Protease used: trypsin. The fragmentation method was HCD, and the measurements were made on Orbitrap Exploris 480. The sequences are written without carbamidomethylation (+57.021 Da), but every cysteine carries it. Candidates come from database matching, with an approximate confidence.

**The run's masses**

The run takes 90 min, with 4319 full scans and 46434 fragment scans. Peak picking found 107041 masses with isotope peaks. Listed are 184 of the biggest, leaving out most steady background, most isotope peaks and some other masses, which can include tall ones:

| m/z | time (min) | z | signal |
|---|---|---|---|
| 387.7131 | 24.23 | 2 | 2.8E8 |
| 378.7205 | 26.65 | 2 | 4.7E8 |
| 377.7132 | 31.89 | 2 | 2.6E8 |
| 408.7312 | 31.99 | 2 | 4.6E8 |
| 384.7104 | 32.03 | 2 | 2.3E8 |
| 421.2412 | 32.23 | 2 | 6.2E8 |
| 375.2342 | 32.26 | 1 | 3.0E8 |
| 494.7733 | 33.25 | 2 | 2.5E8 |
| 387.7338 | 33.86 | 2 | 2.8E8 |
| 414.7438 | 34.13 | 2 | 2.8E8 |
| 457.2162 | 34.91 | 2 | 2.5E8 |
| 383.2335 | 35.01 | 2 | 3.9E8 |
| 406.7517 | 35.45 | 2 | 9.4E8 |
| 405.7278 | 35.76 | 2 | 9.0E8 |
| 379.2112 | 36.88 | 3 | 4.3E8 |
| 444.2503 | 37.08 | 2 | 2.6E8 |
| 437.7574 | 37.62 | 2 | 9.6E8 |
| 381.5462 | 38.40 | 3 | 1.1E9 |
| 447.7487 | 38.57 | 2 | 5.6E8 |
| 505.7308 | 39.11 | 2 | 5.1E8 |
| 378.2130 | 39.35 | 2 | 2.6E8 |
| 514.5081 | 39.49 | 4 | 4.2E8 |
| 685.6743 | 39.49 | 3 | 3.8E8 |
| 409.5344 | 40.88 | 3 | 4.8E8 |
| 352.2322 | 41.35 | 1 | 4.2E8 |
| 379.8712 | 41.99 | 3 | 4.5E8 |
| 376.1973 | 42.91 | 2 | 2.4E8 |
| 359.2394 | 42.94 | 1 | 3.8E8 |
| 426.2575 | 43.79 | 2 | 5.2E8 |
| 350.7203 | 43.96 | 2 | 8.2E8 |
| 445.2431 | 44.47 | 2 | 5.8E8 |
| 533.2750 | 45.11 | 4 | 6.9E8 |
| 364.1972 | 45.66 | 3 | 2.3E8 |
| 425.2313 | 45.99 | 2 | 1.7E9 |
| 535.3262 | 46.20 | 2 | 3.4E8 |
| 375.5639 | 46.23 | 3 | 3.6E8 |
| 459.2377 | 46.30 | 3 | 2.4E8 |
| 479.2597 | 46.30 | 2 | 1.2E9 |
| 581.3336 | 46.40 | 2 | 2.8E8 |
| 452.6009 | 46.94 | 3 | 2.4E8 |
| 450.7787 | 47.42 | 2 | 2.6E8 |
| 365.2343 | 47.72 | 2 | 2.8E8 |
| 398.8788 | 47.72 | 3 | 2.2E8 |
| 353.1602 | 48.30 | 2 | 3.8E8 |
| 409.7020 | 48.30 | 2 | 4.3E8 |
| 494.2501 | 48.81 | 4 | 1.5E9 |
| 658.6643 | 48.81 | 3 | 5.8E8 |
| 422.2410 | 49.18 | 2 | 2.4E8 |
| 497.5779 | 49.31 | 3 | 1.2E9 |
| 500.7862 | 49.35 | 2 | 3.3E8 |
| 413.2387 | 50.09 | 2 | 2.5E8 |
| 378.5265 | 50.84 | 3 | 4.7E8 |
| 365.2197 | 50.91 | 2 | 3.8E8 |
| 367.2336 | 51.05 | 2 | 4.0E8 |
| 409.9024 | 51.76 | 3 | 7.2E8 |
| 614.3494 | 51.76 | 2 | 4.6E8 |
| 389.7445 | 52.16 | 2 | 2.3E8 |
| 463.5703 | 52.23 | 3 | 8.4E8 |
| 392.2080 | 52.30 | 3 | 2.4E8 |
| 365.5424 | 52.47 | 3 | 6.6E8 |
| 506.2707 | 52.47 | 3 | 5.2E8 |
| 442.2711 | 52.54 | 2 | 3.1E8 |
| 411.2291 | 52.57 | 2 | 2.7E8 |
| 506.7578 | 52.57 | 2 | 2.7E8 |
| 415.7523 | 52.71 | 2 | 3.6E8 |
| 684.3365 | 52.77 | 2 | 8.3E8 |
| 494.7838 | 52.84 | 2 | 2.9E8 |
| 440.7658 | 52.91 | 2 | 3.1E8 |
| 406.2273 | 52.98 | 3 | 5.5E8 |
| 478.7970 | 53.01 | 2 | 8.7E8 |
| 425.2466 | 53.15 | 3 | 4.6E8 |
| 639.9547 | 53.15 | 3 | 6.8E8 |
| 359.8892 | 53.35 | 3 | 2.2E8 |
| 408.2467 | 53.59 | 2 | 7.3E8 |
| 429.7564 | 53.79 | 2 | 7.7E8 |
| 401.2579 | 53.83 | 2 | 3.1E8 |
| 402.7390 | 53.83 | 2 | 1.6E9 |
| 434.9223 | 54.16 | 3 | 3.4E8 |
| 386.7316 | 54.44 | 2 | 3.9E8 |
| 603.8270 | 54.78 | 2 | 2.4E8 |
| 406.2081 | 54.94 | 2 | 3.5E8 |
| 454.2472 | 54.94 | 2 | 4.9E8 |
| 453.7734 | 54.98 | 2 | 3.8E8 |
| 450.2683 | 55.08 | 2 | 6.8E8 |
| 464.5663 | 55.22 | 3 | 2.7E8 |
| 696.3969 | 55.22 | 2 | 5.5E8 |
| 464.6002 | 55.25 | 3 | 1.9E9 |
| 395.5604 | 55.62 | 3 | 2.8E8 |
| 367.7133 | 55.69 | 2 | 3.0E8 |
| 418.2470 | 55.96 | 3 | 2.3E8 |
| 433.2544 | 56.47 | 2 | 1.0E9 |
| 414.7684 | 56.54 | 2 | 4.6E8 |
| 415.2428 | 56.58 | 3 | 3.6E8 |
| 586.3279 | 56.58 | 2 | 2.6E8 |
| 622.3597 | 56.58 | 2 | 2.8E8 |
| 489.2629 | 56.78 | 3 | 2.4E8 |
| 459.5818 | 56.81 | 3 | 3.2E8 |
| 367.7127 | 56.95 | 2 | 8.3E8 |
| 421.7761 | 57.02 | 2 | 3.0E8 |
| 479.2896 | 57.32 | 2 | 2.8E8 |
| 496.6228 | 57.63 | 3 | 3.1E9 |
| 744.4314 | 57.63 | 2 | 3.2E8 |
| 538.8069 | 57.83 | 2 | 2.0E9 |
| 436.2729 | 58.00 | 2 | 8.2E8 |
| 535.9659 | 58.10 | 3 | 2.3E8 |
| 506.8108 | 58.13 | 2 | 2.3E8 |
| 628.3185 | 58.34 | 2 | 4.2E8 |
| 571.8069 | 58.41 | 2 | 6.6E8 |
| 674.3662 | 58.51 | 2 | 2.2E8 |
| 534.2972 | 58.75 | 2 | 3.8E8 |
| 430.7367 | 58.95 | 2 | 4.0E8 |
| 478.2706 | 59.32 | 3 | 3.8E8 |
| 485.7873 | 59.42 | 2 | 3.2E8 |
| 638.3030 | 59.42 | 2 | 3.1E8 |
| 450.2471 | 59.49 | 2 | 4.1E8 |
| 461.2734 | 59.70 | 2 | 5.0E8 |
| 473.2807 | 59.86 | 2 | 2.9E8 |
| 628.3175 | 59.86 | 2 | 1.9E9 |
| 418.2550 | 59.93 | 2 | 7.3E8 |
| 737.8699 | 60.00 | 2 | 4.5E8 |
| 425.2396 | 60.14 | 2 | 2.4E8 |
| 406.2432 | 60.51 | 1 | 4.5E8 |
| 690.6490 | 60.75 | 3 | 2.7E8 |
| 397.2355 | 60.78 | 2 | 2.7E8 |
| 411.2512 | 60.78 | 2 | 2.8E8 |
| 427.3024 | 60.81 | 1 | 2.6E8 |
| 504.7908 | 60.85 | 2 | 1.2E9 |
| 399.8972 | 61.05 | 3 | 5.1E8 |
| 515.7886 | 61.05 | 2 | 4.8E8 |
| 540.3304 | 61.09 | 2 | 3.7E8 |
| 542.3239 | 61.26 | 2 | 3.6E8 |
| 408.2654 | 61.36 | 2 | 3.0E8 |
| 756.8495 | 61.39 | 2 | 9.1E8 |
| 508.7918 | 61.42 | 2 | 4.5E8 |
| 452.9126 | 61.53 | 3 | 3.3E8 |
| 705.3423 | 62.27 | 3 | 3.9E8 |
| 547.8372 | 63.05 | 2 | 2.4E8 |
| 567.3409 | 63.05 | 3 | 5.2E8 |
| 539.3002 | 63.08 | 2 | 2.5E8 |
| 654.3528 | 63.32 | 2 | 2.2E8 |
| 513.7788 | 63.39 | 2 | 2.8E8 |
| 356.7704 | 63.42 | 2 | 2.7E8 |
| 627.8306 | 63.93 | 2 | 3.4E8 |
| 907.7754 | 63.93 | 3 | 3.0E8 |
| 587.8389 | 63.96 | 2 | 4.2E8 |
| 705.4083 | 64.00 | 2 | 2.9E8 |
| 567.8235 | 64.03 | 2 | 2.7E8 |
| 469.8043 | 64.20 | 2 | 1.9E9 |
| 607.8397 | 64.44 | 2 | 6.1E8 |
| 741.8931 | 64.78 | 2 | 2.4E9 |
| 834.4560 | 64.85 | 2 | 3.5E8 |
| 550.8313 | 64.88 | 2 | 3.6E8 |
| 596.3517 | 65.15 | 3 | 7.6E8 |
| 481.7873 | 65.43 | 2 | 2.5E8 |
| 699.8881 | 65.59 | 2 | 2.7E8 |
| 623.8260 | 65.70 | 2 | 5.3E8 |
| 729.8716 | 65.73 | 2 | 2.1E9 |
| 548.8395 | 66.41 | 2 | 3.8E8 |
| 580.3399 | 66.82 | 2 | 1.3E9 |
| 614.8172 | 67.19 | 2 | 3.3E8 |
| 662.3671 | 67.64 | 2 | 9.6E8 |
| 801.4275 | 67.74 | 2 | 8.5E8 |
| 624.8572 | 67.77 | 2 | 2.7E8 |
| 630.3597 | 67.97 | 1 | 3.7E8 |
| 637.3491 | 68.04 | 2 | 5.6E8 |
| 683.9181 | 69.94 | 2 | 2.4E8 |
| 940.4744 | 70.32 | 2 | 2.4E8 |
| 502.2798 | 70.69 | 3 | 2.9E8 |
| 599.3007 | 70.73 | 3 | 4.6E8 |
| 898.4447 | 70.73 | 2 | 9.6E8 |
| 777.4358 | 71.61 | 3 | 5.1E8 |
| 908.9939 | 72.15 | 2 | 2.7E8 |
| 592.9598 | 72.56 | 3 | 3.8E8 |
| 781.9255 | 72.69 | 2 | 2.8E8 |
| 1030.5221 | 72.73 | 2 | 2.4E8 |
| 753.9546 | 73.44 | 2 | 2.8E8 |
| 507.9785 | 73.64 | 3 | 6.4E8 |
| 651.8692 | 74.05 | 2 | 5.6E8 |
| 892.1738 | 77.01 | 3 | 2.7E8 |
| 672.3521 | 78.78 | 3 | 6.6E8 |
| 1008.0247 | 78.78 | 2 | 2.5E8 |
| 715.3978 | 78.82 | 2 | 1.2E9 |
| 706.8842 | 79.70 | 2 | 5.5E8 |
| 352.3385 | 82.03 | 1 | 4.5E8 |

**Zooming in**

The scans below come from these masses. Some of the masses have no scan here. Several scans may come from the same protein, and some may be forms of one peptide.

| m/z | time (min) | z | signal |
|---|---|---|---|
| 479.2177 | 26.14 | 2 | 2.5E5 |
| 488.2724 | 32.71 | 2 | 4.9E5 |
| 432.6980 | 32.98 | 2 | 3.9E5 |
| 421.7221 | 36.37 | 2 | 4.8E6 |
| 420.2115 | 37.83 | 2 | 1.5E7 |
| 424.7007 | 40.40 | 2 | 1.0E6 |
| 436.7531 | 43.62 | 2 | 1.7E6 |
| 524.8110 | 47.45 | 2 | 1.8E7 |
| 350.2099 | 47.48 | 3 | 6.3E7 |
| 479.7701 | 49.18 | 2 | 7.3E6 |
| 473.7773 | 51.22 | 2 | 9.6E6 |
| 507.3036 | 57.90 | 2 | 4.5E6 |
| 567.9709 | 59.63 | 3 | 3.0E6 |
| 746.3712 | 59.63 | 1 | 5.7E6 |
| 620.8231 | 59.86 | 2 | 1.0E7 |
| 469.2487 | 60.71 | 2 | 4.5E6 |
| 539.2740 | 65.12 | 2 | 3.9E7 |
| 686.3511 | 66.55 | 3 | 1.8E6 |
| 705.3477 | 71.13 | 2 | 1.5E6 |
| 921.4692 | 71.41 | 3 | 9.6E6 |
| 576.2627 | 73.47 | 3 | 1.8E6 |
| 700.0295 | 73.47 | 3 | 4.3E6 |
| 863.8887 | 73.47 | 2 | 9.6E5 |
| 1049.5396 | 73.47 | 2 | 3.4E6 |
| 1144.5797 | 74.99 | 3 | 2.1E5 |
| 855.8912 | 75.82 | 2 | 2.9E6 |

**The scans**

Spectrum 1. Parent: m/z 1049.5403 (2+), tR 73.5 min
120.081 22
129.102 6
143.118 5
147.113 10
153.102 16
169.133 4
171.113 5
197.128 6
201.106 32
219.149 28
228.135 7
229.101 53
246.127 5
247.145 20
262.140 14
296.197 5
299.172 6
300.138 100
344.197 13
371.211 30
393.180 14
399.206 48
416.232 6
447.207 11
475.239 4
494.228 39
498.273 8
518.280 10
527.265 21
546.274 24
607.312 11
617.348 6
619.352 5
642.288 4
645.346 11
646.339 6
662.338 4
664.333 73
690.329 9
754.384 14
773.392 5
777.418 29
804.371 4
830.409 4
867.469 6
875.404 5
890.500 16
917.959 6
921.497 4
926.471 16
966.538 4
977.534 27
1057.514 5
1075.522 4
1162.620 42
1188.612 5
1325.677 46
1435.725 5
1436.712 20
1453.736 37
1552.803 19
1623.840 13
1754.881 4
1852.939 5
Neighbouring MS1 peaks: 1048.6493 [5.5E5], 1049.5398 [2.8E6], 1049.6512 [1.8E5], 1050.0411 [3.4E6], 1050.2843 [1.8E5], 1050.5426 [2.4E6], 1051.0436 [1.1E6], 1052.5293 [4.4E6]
Possible peptides: {"VFPMAVQYNASLIGLTMDK": 0.99}
Peak assignments: 120.08: imm F; 129.10: y1-H2O; 143.12: AV-CO internal; 147.11: y1; 171.11: AV internal; 201.11: PM-CO internal; 219.15: a2; 228.14: VQ internal; 229.10: PM internal; 247.15: b2; 262.14: y2; 299.17: AVQ internal; 300.14: PMA internal; 344.20: b3; 393.18: y3; 399.21: PMAV internal; 447.21: FPMA internal; 475.24: b4; 494.23: y4; 518.28: a5; 527.27: PMAVQ internal; 546.27: b5; 607.31: y5; 617.35: a6; 645.35: b6; 664.33: y6; 690.33: PMAVQY internal; 777.42: y7; 890.50: y8; 917.96: y17-NH3 2+; 926.47: y17 2+; 977.53: y9; 1162.62: y11; 1325.68: y12; 1435.73: y13-H2O; 1436.71: y13-NH3; 1453.74: y13; 1552.80: y14; 1623.84: y15; 1754.88: y16

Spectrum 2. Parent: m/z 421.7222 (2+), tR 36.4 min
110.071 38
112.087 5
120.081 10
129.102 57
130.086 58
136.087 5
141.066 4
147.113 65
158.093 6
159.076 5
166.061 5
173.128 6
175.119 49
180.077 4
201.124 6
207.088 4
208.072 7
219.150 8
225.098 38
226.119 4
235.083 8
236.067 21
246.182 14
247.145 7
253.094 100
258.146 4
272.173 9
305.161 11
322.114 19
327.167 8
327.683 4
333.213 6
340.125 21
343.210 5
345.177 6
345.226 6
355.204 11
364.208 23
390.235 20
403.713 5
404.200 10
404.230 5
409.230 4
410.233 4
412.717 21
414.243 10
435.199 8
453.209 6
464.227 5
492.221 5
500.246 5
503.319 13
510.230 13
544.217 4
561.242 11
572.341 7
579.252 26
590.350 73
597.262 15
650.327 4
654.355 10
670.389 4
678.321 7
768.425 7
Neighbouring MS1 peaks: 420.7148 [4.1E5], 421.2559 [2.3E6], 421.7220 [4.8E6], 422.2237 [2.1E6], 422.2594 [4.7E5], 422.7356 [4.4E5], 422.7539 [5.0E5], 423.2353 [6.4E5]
Possible peptides: {"HSDIKDK": 0.95}
Peak assignments: 110.07: imm H; 129.10: y1-H2O; 130.09: y1-NH3; 147.11: y1; 207.09: b2-H2O; 225.10: b2; 322.11: b3-H2O; 340.13: b3; 390.24: y3; 412.72: prec-H2O 2+; 435.20: b4-H2O; 453.21: b4; 503.32: y4; 678.32: b6-H2O

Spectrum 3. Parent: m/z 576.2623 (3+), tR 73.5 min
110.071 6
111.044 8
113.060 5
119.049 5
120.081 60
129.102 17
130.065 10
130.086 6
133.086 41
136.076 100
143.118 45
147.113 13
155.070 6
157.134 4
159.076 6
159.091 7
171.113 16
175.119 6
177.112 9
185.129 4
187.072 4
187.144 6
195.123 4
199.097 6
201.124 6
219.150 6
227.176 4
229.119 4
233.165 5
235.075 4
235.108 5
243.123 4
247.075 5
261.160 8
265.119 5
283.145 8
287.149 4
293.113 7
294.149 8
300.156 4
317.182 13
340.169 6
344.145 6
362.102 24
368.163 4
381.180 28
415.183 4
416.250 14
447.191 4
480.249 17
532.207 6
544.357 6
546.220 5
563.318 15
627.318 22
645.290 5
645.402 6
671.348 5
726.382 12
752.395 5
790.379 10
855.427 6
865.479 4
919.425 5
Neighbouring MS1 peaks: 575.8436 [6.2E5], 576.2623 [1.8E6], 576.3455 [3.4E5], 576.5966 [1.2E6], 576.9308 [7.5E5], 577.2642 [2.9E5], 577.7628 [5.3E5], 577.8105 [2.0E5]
Possible peptides: {"AVMDDLYEYFVSM[+15.9949]K": 0.99}
Peak assignments: 120.08: imm F; 129.10: y1-H2O; 130.09: y1-NH3; 136.08: imm Y; 143.12: a2; 147.11: y1; 171.11: b2; 201.12: DL-CO internal; 229.12: DL internal; 235.08: SM[+15.9949] internal; 247.08: MD internal; 265.12: YE-CO internal; 293.11: YE internal; 294.15: y2; 317.18: y3-CH4SO; 344.15: DDL internal; 362.10: MDD internal; 381.18: y3; 416.25: y4-CH4SO; 480.25: y4; 532.21: b5; 563.32: y5-CH4SO; 627.32: y5; 645.29: b6; 726.38: y6-CH4SO; 790.38: y6; 855.43: y7-CH4SO; 919.43: y7

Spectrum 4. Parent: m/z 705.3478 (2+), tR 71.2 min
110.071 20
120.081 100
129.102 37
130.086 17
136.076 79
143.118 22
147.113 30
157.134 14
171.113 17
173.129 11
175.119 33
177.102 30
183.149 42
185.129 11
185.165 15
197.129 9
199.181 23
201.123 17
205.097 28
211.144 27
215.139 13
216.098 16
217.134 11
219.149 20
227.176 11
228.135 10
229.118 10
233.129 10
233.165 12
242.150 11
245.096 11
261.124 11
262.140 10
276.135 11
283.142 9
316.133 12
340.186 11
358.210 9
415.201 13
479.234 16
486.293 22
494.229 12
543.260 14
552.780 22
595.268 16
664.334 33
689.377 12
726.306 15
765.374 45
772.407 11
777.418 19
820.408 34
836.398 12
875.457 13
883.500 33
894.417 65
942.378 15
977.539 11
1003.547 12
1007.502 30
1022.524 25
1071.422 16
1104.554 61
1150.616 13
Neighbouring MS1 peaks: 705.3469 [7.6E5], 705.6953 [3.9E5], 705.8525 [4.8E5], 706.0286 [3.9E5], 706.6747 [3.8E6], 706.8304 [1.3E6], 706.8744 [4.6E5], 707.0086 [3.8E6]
Possible peptides: {"GFTPLEGLMMGTR": 0.99}
Protein: Acetate kinase (ackA, A0A857DHN5)
Peak assignments: 120.08: imm F; 175.12: y1; 177.10: a2; 205.10: b2; 340.19: PLE internal; 552.78: y10 2+; 595.27: y5; 765.37: y7; 894.42: y8; 1007.50: y9; 1104.55: y10

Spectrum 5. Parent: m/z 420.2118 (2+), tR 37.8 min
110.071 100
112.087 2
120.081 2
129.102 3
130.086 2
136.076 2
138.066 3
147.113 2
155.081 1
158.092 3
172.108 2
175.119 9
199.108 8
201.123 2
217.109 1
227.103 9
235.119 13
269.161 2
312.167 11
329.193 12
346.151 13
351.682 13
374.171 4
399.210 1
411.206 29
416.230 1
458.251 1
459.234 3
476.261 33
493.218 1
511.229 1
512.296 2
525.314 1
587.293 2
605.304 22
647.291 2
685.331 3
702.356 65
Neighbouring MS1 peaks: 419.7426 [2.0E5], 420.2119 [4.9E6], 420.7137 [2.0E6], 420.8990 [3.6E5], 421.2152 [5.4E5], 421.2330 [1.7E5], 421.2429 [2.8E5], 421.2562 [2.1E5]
Possible peptides: {"HPEFPGR": 0.99}
Peak assignments: 110.07: imm H; 112.09: imm R-NH3; 120.08: imm F; 155.08: PG internal; 158.09: y1-NH3; 175.12: y1; 199.11: PE-CO internal; 217.11: b2-H2O; 227.10: PE internal; 235.12: b2; 312.17: y3-NH3; 329.19: y3; 346.15: b3-H2O; 351.68: y6 2+; 374.17: PEF internal; 411.21: prec-H2O 2+; 458.25: y4-H2O; 459.23: y4-NH3; 476.26: y4; 493.22: b4-H2O; 511.23: b4; 587.29: y5-H2O; 605.30: y5; 647.29: b6-H2O; 685.33: y6-NH3; 702.36: y6

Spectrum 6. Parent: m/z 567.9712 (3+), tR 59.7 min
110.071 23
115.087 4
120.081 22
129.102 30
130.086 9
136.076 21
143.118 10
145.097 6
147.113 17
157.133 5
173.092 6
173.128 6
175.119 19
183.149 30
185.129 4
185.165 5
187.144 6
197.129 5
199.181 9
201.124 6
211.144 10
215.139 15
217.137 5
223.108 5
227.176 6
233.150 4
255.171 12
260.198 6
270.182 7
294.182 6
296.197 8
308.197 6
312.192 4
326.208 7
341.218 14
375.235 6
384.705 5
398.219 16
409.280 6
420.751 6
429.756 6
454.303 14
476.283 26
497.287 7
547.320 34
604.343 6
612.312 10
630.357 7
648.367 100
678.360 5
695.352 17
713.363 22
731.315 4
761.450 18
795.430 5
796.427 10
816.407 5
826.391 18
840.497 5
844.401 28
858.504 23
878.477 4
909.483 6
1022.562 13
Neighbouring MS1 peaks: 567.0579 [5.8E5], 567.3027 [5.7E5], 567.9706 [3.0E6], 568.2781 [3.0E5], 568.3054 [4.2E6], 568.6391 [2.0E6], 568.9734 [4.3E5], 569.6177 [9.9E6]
Possible peptides: {"IFHVDTMPITATTVR": 0.99}
Peak assignments: 110.07: imm H; 120.08: imm F; 145.10: TA-CO internal; 173.09: TA internal; 173.13: TV-CO internal; 175.12: y1; 183.15: PI-CO internal; 187.14: IT-CO internal; 197.13: IT-H2O internal; 201.12: TV internal; 211.14: PI internal; 215.14: IT internal; 294.18: PIT-H2O internal; 312.19: PIT internal; 375.24: y3; 398.22: b3; 420.75: y8-H2O 2+; 429.76: y8 2+; 476.28: y4; 497.29: b4; 547.32: y5; 612.31: b5; 630.36: y6-H2O; 648.37: y6; 695.35: b6-H2O; 713.36: b6; 761.45: y7; 816.41: a7; 826.39: b7-H2O; 840.50: y8-H2O; 844.40: b7; 858.50: y8

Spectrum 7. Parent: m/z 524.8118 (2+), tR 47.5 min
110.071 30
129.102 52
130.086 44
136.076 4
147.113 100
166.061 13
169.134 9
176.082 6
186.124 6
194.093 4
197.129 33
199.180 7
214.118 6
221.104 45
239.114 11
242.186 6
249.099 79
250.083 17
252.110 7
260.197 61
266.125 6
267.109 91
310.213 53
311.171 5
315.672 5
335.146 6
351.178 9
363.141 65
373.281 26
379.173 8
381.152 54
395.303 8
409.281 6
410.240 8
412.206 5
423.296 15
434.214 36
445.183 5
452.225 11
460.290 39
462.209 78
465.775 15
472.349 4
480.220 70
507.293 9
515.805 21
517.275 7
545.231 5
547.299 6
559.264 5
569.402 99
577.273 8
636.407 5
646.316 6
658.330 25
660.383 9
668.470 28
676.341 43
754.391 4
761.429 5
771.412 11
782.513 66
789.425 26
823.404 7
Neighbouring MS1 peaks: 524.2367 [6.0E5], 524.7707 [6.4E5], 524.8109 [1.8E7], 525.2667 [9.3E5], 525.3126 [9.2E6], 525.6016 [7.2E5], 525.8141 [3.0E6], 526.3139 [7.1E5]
Possible peptides: {"EHNVPVIIK": 0.99}
Peak assignments: 110.07: imm H; 129.10: y1-H2O; 130.09: y1-NH3; 147.11: y1; 169.13: VP-CO internal; 186.12: NV-CO internal; 197.13: VP internal; 214.12: NV internal; 239.11: a2; 242.19: y2-H2O; 249.10: b2-H2O; 252.11: HN internal; 260.20: y2; 267.11: b2; 310.21: PVI internal; 311.17: NVP internal; 351.18: HNV internal; 363.14: b3-H2O; 373.28: y3; 381.15: b3; 409.28: VPVI internal; 410.24: NVPV internal; 423.30: PVII internal; 452.23: a4; 460.29: y8 2+; 462.21: b4-H2O; 472.35: y4; 480.22: b4; 515.81: prec-H2O 2+; 559.26: b5-H2O; 569.40: y5; 577.27: b5; 658.33: b6-H2O; 668.47: y6; 676.34: b6; 761.43: a7; 771.41: b7-H2O; 782.51: y7; 789.43: b7

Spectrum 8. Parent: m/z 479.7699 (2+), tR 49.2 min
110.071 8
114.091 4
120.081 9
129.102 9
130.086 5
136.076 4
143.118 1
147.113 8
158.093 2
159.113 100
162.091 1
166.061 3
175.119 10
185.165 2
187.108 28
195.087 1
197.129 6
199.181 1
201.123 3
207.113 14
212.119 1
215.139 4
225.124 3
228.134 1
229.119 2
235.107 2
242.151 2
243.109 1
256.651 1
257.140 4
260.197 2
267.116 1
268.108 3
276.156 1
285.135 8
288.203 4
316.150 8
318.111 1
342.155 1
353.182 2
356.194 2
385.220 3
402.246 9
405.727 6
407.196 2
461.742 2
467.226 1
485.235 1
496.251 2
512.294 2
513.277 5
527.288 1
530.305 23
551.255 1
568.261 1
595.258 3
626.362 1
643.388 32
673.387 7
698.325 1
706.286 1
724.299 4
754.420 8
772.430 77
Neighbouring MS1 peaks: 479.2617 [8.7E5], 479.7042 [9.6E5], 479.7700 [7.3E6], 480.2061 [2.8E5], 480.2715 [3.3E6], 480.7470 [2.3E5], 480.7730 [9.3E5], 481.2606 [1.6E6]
Possible peptides: {"SVELQNLR": 0.99}
Peak assignments: 158.09: y1-NH3; 159.11: a2; 175.12: y1; 187.11: b2; 201.12: VE-CO internal; 228.13: NL internal; 229.12: VE internal; 242.15: LQ internal; 243.11: QN internal; 257.14: y4-NH3 2+; 288.20: y2; 316.15: b3; 356.19: LQN internal; 385.22: y3-NH3; 402.25: y3; 485.24: ELQN internal; 512.29: y4-H2O; 513.28: y4-NH3; 530.31: y4; 626.36: y5-NH3; 643.39: y5; 754.42: y6-H2O; 772.43: y6

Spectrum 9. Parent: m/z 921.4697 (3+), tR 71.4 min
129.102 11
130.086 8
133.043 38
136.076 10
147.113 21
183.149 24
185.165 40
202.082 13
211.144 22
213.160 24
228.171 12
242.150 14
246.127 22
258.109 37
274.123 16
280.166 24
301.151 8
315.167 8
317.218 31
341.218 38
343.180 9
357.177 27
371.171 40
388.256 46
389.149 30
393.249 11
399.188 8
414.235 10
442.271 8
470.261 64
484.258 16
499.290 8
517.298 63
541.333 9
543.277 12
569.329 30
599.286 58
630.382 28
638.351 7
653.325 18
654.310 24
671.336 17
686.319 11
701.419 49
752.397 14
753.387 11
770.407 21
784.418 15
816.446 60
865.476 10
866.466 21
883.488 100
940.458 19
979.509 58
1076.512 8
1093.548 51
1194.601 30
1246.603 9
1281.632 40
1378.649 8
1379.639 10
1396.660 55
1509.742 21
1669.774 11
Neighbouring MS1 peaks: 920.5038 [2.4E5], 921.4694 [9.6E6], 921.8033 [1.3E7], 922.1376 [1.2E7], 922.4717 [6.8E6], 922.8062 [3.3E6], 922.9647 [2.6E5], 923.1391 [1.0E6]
Possible peptides: {"VIQEVSNLPLCLDSTNYDAIEAGLK": 0.99}
Peak assignments: 129.10: y1-H2O; 130.09: y1-NH3; 133.04: imm C(cam); 136.08: imm Y; 147.11: y1; 183.15: LP-CO internal; 185.17: a2; 202.08: SN internal; 211.14: LP internal; 213.16: b2; 242.15: IQ internal; 246.13: LC-CO internal; 258.11: QE internal; 274.12: LC internal; 301.15: VSN internal; 315.17: SNL internal; 317.22: y3; 341.22: b3; 357.18: QEV internal; 388.26: y4; 389.15: CLD internal; 414.24: VSNL internal; 470.26: b4; 484.26: LPLC internal; 499.29: y5-H2O; 517.30: y5; 541.33: a5; 569.33: b5; 599.29: PLCLD internal; 630.38: y6; 638.35: b6-H2O; 686.32: PLCLDS internal; 701.42: y7; 752.40: b7-H2O; 770.41: b7; 816.45: y8; 865.48: b8-H2O; 866.47: b8-NH3; 883.49: b8; 940.46: y17 2+; 979.51: y9; 1093.55: y10; 1194.60: y11; 1281.63: y12; 1378.65: y13-H2O; 1379.64: y13-NH3; 1396.66: y13; 1509.74: y14; 1669.77: y15

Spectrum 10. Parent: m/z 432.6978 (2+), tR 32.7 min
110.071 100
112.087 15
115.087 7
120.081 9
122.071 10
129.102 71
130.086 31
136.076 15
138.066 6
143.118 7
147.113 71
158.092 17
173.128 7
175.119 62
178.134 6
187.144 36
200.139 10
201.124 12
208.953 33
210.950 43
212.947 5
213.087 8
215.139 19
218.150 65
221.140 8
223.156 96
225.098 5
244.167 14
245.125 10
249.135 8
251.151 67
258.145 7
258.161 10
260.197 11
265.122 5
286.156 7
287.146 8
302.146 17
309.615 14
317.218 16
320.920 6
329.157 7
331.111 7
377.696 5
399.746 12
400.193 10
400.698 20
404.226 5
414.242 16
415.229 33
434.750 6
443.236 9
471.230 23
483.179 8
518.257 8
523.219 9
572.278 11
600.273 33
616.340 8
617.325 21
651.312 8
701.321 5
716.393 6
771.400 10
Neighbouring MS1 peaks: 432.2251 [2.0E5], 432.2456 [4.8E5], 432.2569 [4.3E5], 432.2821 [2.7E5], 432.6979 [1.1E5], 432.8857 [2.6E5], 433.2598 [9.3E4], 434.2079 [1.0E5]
Possible peptides: {"RGDAAEM[+15.9949]V": 0.55, "something unlisted": 0.45}
Protein: Large ribosomal subunit protein bL17 (rplQ, A0A857DG31), if the peptide is right
Peak assignments: 112.09: imm R-NH3; 201.12: y2-CH4SO; 265.12: y2; 329.16: b3; 400.19: b4; 400.70: prec-CH4SO 2+; 443.24: a5; 471.23: b5; 572.28: a6; 600.27: b6

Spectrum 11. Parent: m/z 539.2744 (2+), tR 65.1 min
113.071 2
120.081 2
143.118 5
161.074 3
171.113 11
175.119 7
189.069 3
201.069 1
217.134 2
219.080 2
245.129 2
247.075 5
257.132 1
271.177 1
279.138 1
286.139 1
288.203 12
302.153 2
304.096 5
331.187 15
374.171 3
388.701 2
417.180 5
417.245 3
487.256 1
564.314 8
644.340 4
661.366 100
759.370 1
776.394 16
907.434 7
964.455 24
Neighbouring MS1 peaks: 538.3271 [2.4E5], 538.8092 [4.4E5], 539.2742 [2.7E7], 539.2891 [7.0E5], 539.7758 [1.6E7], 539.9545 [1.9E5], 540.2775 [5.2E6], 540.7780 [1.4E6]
Possible peptides: {"LGMDPFELR": 0.99}
Peak assignments: 120.08: imm F; 143.12: a2; 161.07: GM-CO internal; 171.11: b2; 175.12: y1; 189.07: GM internal; 217.13: PF-CO internal; 219.08: MD-CO internal; 245.13: PF internal; 247.08: MD internal; 271.18: y2-NH3; 288.20: y2; 302.15: b3; 304.10: GMD internal; 331.19: y5 2+; 374.17: PFE internal; 388.70: y6 2+; 417.18: b4; 417.25: y3; 487.26: PFEL internal; 564.31: y4; 644.34: y5-NH3; 661.37: y5; 759.37: y6-NH3; 776.39: y6; 907.43: y7; 964.46: y8

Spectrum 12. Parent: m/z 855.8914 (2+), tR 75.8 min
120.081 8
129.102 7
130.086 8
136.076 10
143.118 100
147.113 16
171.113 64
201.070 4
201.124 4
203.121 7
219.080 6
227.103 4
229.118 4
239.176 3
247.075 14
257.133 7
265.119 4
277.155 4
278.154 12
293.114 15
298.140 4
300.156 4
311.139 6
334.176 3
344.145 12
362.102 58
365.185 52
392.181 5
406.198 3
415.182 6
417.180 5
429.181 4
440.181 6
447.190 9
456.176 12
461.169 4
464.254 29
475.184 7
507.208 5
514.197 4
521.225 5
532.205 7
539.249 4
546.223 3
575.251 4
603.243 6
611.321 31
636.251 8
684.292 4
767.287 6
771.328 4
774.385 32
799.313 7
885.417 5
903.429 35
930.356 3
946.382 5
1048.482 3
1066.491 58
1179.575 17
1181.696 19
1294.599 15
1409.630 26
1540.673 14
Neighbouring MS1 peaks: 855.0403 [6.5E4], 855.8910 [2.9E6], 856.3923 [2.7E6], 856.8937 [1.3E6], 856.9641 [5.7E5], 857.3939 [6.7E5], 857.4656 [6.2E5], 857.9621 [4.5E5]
Relative to scan 3, this peptide measures about 16.00 Da lighter. Recurring here: scan 3's b2, b5 and y1. Moved by the same mass: scan 3's y2 to 278.15, y3 to 365.19, y4 to 464.25, y5 to 611.32, y6 to 774.39.
Possible peptides: {"AVMDDLYEYFVSMK": 0.99}
Peak assignments: 120.08: imm F; 129.10: y1-H2O; 130.09: y1-NH3; 136.08: imm Y; 143.12: a2; 147.11: y1; 171.11: b2; 201.07: SM-H2O internal; 201.12: DL-CO internal; 219.08: SM internal; 229.12: DL internal; 247.08: MD internal; 265.12: YE-CO internal; 277.16: LY internal; 278.15: y2; 293.11: YE internal; 311.14: YF internal; 334.18: FVS internal; 344.15: DDL internal; 362.10: MDD internal; 365.19: y3; 392.18: DLY internal; 406.20: LYE internal; 417.18: b4; 440.18: EYF internal; 456.18: YEY internal; 461.17: VMDD internal; 464.25: y4; 475.18: MDDL internal; 507.21: DDLY internal; 514.20: b5-H2O; 521.23: DLYE internal; 532.21: b5; 539.25: EYFV internal; 603.24: YEYF internal; 611.32: y5; 774.39: y6; 885.42: y7-H2O; 903.43: y7; 1048.48: y8-H2O; 1066.49: y8; 1179.58: y9; 1294.60: y10; 1409.63: y11; 1540.67: y12

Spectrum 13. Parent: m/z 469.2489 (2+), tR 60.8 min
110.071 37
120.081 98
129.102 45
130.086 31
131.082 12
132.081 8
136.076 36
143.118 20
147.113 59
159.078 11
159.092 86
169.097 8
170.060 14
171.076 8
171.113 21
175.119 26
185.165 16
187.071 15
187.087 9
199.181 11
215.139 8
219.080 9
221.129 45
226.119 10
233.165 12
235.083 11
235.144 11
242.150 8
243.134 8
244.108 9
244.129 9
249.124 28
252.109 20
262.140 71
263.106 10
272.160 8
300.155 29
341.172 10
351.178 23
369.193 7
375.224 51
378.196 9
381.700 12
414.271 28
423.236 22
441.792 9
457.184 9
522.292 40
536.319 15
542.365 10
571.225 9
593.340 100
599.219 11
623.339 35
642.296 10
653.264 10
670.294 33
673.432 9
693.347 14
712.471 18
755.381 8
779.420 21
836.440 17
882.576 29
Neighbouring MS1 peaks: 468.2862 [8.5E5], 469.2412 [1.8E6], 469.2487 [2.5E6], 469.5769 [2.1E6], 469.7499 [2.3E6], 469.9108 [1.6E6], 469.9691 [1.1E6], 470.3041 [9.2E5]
Possible peptides: {"TGWGITFR": 0.99}
Peak assignments: 120.08: imm F; 131.08: a2; 159.08: b2; 159.09: imm W; 175.12: y1; 272.16: GIT internal; 381.70: y6-NH3 2+; 423.24: y3; 536.32: y4; 593.34: y5; 779.42: y6; 836.44: y7
Likely co-fragmented peptide: LGELIGLAVKPAVK, 3+, precursor 469.97. Ions: 147.11: y1; 171.11: b2; 300.16: b3; 414.27: y4; 542.37: y5; 712.47: y7; 882.58: y9

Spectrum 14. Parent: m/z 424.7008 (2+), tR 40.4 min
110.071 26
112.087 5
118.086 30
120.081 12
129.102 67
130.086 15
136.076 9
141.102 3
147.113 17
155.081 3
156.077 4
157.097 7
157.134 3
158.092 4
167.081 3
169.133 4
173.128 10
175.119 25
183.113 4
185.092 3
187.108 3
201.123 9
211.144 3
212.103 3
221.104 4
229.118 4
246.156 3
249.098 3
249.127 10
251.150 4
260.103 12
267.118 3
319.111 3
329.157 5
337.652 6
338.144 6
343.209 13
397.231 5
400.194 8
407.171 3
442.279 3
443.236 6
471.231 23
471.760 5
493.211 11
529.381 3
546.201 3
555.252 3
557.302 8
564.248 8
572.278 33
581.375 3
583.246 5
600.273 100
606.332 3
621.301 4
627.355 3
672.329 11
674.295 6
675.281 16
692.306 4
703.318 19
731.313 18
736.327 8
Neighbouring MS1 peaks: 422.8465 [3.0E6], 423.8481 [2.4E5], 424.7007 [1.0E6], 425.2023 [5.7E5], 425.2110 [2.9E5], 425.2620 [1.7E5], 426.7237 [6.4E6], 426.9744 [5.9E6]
Possible peptides: {"RGDAAEMV": 0.99}
Protein: Large ribosomal subunit protein bL17 (rplQ, A0A857DG31)
Peak assignments: 112.09: imm R-NH3; 118.09: y1; 249.13: y2; 329.16: b3; 400.19: b4; 443.24: a5; 471.23: b5; 572.28: a6; 583.25: b6-NH3; 600.27: b6; 703.32: a7; 731.31: b7

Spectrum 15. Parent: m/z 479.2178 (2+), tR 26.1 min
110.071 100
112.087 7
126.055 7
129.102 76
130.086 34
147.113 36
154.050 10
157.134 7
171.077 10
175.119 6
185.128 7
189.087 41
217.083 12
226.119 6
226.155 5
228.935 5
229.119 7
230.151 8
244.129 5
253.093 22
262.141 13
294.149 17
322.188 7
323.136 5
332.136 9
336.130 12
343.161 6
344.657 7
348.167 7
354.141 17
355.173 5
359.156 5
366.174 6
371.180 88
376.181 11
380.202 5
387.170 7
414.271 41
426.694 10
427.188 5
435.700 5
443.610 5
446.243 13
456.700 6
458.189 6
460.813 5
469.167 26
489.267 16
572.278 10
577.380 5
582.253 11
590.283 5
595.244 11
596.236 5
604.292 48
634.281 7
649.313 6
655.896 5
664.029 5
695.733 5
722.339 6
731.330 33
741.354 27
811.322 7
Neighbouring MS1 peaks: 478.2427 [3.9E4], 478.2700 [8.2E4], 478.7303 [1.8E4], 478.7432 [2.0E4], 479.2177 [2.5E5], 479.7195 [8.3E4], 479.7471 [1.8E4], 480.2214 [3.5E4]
Possible peptides: {"SEHDLNDK": 0.99}
Peak assignments: 110.07: imm H; 129.10: y1-H2O; 130.09: y1-NH3; 147.11: y1; 189.09: a2; 217.08: b2; 229.12: DL internal; 244.13: y2-H2O; 253.09: HD internal; 262.14: y2; 336.13: b3-H2O; 343.16: DLN internal; 354.14: b3; 359.16: y3-NH3; 366.17: HDL internal; 371.18: y6 2+; 376.18: y3; 426.69: y7-H2O 2+; 427.19: y7-NH3 2+; 435.70: y7 2+; 458.19: DLND internal; 469.17: b4; 489.27: y4; 582.25: b5; 604.29: y5; 741.35: y6; 811.32: b7

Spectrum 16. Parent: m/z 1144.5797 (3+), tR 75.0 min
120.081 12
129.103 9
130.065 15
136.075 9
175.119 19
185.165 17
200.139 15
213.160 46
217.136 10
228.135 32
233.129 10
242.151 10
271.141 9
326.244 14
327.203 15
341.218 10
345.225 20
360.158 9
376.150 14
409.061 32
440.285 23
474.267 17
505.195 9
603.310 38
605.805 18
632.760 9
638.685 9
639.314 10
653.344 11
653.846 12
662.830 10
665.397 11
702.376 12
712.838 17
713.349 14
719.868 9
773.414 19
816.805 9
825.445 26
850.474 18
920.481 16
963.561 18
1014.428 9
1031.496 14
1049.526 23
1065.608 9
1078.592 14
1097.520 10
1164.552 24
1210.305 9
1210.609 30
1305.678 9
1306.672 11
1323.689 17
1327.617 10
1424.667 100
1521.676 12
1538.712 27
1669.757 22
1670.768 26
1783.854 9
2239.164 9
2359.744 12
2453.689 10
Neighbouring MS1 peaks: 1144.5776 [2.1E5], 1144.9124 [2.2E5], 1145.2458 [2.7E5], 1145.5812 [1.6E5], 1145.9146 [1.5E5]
Possible peptides: {"IVINPQGQIDSTGVNLIMNPYDEFAVEEGIR": 0.99}
Peak assignments: 120.08: imm F; 136.08: imm Y; 175.12: y1; 185.17: a2; 200.14: IN-CO internal; 213.16: b2; 228.14: IN internal; 242.15: QI internal; 271.14: GVN internal; 326.24: b3; 327.20: VIN internal; 341.22: NLI internal; 345.23: y3; 376.15: PYD internal; 440.29: b4; 474.27: y4; 505.20: PYDE internal; 603.31: y5; 639.31: PQGQID internal; 665.40: b6; 702.38: y6; 712.84: y12 2+; 773.41: y7; 850.47: b8; 920.48: y8; 963.56: b9; 1049.53: y9; 1078.59: b10; 1164.55: y10; 1305.68: b13-H2O; 1306.67: b13-NH3; 1323.69: b13; 1327.62: y11; 1424.67: y12; 1521.68: y13-NH3; 1538.71: y13; 1669.76: y14; 1670.77: y14 isotope

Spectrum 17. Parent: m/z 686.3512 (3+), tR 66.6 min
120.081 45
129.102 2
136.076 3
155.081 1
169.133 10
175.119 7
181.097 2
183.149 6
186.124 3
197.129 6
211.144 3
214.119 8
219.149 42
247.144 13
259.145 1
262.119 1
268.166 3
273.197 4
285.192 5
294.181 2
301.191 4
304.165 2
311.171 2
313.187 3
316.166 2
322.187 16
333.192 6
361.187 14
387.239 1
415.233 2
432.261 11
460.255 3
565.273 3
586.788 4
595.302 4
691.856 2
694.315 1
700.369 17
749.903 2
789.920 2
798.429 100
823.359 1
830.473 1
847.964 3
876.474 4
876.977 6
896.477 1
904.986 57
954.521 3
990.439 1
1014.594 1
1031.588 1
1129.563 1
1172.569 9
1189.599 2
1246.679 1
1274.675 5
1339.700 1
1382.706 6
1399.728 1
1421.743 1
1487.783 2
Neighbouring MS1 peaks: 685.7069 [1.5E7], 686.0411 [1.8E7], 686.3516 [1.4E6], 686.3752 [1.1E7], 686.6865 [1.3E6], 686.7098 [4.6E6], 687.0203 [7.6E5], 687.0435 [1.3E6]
Possible peptides: {"YCTSLDGFVAIDTLTRPK": 0.60, "something unlisted": 0.40}
Peak assignments: 120.08: imm F; 129.10: y1-H2O; 136.08: imm Y; 830.47: y7; 1014.59: y9
Likely co-fragmented peptide: FVGGVPVPIPLREENEFR, 3+, precursor 685.71. Ions: 175.12: y1; 247.14: b2; 304.17: b3; 322.19: y2; 361.19: b4; 460.26: b5; 565.27: y4; 694.32: y5; 823.36: y6; 1189.60: y9; 1399.73: y11

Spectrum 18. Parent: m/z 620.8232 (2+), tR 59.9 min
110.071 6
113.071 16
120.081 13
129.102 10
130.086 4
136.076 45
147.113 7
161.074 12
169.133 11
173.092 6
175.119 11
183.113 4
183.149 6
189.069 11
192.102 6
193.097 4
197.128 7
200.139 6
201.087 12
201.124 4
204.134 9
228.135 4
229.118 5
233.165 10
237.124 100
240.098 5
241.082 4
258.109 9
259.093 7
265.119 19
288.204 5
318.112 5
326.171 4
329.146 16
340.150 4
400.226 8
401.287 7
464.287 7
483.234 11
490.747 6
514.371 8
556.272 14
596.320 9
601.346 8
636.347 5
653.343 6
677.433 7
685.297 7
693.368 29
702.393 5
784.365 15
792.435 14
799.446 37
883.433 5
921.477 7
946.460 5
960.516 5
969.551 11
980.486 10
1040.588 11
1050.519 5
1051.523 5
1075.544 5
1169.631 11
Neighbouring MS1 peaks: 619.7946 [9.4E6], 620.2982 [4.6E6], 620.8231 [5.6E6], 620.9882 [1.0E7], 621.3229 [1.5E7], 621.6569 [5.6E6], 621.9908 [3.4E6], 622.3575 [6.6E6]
Possible peptides: {"FIPVVCGSSFK": 0.90}
Peak assignments: 120.08: imm F; 129.10: y1-H2O; 130.09: y1-NH3; 147.11: y1; 233.17: a2; 490.75: y9 2+; 685.30: y6; 784.37: y7; 883.43: y8; 980.49: y9
Likely co-fragmented peptide: TYAEQVEAGLPTHFIGK, 3+, precursor 620.99. Ions: 204.13: y2; 265.12: b2; 464.29: y4; 601.35: y5; 702.39: y6; 799.45: y7; 969.55: y9; 1040.59: y10; 1169.63: y11

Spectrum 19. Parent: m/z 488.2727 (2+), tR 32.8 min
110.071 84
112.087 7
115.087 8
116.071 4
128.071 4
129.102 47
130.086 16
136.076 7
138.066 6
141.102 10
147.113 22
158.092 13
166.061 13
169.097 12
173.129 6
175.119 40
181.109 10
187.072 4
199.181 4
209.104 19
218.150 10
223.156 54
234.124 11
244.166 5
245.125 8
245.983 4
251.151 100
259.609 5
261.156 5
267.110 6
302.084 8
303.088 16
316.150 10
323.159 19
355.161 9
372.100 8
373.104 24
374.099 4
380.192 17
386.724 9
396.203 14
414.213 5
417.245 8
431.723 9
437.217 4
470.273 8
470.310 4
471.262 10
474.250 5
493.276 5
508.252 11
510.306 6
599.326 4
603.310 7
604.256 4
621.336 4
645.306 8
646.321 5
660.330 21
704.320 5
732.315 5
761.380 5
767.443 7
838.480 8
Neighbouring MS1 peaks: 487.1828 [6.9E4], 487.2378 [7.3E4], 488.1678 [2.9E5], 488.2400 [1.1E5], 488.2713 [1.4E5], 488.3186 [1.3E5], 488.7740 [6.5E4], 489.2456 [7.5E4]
Possible peptides: {"HAGIEHLAK": 0.99}
Peak assignments: 110.07: imm H; 129.10: y1-H2O; 130.09: y1-NH3; 147.11: y1; 181.11: a2; 209.10: b2; 218.15: y2; 323.16: b6 2+; 380.19: IEH internal; 437.22: GIEH internal; 493.28: IEHL internal; 508.25: b5; 645.31: b6; 767.44: y7; 838.48: y8

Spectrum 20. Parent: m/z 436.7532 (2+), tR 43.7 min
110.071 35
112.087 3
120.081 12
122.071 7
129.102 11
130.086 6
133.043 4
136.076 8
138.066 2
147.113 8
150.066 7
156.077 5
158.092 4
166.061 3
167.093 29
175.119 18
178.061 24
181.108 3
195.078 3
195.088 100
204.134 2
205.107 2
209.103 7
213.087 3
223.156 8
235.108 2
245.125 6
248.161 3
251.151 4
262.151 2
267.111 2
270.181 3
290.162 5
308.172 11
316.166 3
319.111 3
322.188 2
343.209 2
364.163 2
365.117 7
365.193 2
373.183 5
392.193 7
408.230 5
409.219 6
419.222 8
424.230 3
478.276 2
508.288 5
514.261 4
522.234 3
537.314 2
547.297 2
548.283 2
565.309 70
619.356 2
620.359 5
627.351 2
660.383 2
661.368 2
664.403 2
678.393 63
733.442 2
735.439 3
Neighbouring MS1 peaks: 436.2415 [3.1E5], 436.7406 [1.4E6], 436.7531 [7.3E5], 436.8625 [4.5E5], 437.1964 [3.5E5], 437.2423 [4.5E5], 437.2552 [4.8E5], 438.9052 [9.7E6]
Possible peptides: {"HAVIGFTK": 0.99}
Peak assignments: 110.07: imm H; 120.08: imm F; 129.10: y1-H2O; 130.09: y1-NH3; 147.11: y1; 181.11: a2; 209.10: b2; 248.16: y2; 290.16: b3-H2O; 308.17: b3; 478.28: b5; 664.40: y6; 735.44: y7
Likely co-fragmented peptide: GHIGVFSR, 2+, precursor 436.74. Ions: 175.12: y1; 195.09: b2; 262.15: y2; 365.19: b4; 409.22: y3; 508.29: y4; 565.31: y5; 678.39: y6

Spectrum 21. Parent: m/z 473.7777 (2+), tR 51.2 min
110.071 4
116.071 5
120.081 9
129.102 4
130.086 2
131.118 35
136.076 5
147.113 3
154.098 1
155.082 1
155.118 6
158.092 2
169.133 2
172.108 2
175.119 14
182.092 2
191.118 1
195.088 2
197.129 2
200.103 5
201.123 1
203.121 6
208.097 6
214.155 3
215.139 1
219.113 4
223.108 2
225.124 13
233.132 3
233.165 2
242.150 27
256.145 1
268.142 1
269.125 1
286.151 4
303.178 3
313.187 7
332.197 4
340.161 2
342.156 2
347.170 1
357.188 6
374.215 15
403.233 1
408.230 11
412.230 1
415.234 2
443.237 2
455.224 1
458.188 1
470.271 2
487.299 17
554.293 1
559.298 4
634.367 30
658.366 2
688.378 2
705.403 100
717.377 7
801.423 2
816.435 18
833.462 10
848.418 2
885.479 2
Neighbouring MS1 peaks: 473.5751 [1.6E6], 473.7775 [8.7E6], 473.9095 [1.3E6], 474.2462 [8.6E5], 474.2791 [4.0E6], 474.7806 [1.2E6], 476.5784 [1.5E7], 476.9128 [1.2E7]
Possible peptides: {"LQAFIAQR": 0.99}
Peak assignments: 120.08: imm F; 158.09: y1-NH3; 172.11: QA-CO internal; 175.12: y1; 191.12: AF-CO internal; 200.10: QA internal; 214.16: a2; 219.11: AF internal; 225.12: b2-NH3; 242.15: b2; 286.15: y2-NH3; 303.18: y2; 313.19: b3; 332.20: AFI internal; 347.17: QAF internal; 357.19: y3-NH3; 374.22: y3; 403.23: AFIA internal; 470.27: y4-NH3; 487.30: y4; 634.37: y5; 688.38: y6-NH3; 705.40: y6; 816.44: y7-NH3; 833.46: y7

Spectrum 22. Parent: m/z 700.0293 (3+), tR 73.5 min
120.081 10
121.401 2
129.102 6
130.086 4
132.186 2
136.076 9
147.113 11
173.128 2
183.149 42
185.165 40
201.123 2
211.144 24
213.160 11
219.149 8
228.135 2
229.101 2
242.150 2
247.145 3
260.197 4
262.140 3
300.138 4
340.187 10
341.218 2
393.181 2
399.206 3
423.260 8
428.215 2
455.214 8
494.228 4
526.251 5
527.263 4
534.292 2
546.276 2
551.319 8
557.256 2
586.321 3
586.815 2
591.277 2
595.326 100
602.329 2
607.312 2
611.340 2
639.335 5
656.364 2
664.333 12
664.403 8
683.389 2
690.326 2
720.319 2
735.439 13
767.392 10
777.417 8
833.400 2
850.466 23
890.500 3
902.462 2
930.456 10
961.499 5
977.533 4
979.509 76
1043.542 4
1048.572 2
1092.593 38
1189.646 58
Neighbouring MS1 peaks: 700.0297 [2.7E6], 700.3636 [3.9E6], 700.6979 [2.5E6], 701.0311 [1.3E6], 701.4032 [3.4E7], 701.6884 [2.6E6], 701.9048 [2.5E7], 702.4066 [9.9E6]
The same neutral mass as scan 1, at another charge and at about the same time. The peaks in common include that scan's y2, y3, y4, y5, y6, y7, y8 and y9.
Possible peptides: {"VFPMAVQYNASLIGLTMDK": 0.90}
Peak assignments: 120.08: imm F; 129.10: y1-H2O; 130.09: y1-NH3; 136.08: imm Y; 147.11: y1; 219.15: a2; 247.15: b2; 262.14: y2; 393.18: y3; 494.23: y4; 546.28: b5; 607.31: y5; 664.33: y6; 777.42: y7; 890.50: y8; 977.53: y9; 1048.57: y10

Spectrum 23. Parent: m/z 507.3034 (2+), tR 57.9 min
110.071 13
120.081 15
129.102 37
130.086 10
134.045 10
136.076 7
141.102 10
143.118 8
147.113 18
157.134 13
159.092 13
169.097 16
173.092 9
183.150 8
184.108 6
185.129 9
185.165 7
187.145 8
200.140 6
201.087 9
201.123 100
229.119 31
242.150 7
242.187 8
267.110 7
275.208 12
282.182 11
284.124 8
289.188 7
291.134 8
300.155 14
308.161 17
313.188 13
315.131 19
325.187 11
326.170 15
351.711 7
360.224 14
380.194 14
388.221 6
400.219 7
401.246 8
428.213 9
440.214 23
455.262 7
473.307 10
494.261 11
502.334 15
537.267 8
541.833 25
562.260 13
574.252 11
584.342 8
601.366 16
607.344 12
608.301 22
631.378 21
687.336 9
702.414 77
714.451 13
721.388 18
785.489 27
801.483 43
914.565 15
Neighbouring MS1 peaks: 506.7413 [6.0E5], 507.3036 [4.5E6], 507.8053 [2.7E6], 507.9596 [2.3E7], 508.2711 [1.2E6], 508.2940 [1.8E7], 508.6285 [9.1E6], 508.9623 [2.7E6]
Possible peptides: {"DIALQIAAAK": 0.99}
Peak assignments: 129.10: y1-H2O; 130.09: y1-NH3; 147.11: y1; 200.14: y2-H2O; 201.12: a2; 229.12: b2; 289.19: y3; 300.16: b3; 313.19: ALQ internal; 360.22: y4; 473.31: y5; 584.34: y6-NH3; 601.37: y6; 714.45: y7; 785.49: y8

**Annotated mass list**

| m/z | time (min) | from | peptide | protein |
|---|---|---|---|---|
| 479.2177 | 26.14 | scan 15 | SEHDLNDK | - |
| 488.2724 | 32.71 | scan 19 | HAGIEHLAK | - |
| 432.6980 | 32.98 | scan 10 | RGDAAEM[+15.9949]V (uncertain) | rplQ, if the peptide is right |
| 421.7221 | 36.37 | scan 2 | HSDIKDK | - |
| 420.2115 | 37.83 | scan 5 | HPEFPGR | - |
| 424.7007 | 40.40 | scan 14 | RGDAAEMV | rplQ |
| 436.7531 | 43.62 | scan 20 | HAVIGFTK | - |
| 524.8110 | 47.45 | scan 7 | EHNVPVIIK | - |
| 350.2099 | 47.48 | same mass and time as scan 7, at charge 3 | EHNVPVIIK | - |
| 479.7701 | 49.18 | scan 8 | SVELQNLR | - |
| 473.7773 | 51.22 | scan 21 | LQAFIAQR | - |
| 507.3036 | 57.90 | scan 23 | DIALQIAAAK | - |
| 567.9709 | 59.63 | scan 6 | IFHVDTMPITATTVR | - |
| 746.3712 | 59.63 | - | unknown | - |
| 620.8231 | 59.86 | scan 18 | FIPVVCGSSFK | - |
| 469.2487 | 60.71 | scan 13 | TGWGITFR | - |
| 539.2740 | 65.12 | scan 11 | LGMDPFELR | - |
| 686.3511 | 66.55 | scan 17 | YCTSLDGFVAIDTLTRPK (uncertain) | - |
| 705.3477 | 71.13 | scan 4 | GFTPLEGLMMGTR | ackA |
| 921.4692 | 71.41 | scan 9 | VIQEVSNLPLCLDSTNYDAIEAGLK | - |
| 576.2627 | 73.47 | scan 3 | AVMDDLYEYFVSM[+15.9949]K | - |
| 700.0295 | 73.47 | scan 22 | VFPMAVQYNASLIGLTMDK | - |
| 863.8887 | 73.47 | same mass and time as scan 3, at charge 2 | AVMDDLYEYFVSM[+15.9949]K | - |
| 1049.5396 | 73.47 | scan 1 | VFPMAVQYNASLIGLTMDK | - |
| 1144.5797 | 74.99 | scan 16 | IVINPQGQIDSTGVNLIMNPYDEFAVEEGIR | - |
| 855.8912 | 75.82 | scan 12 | AVMDDLYEYFVSMK | - |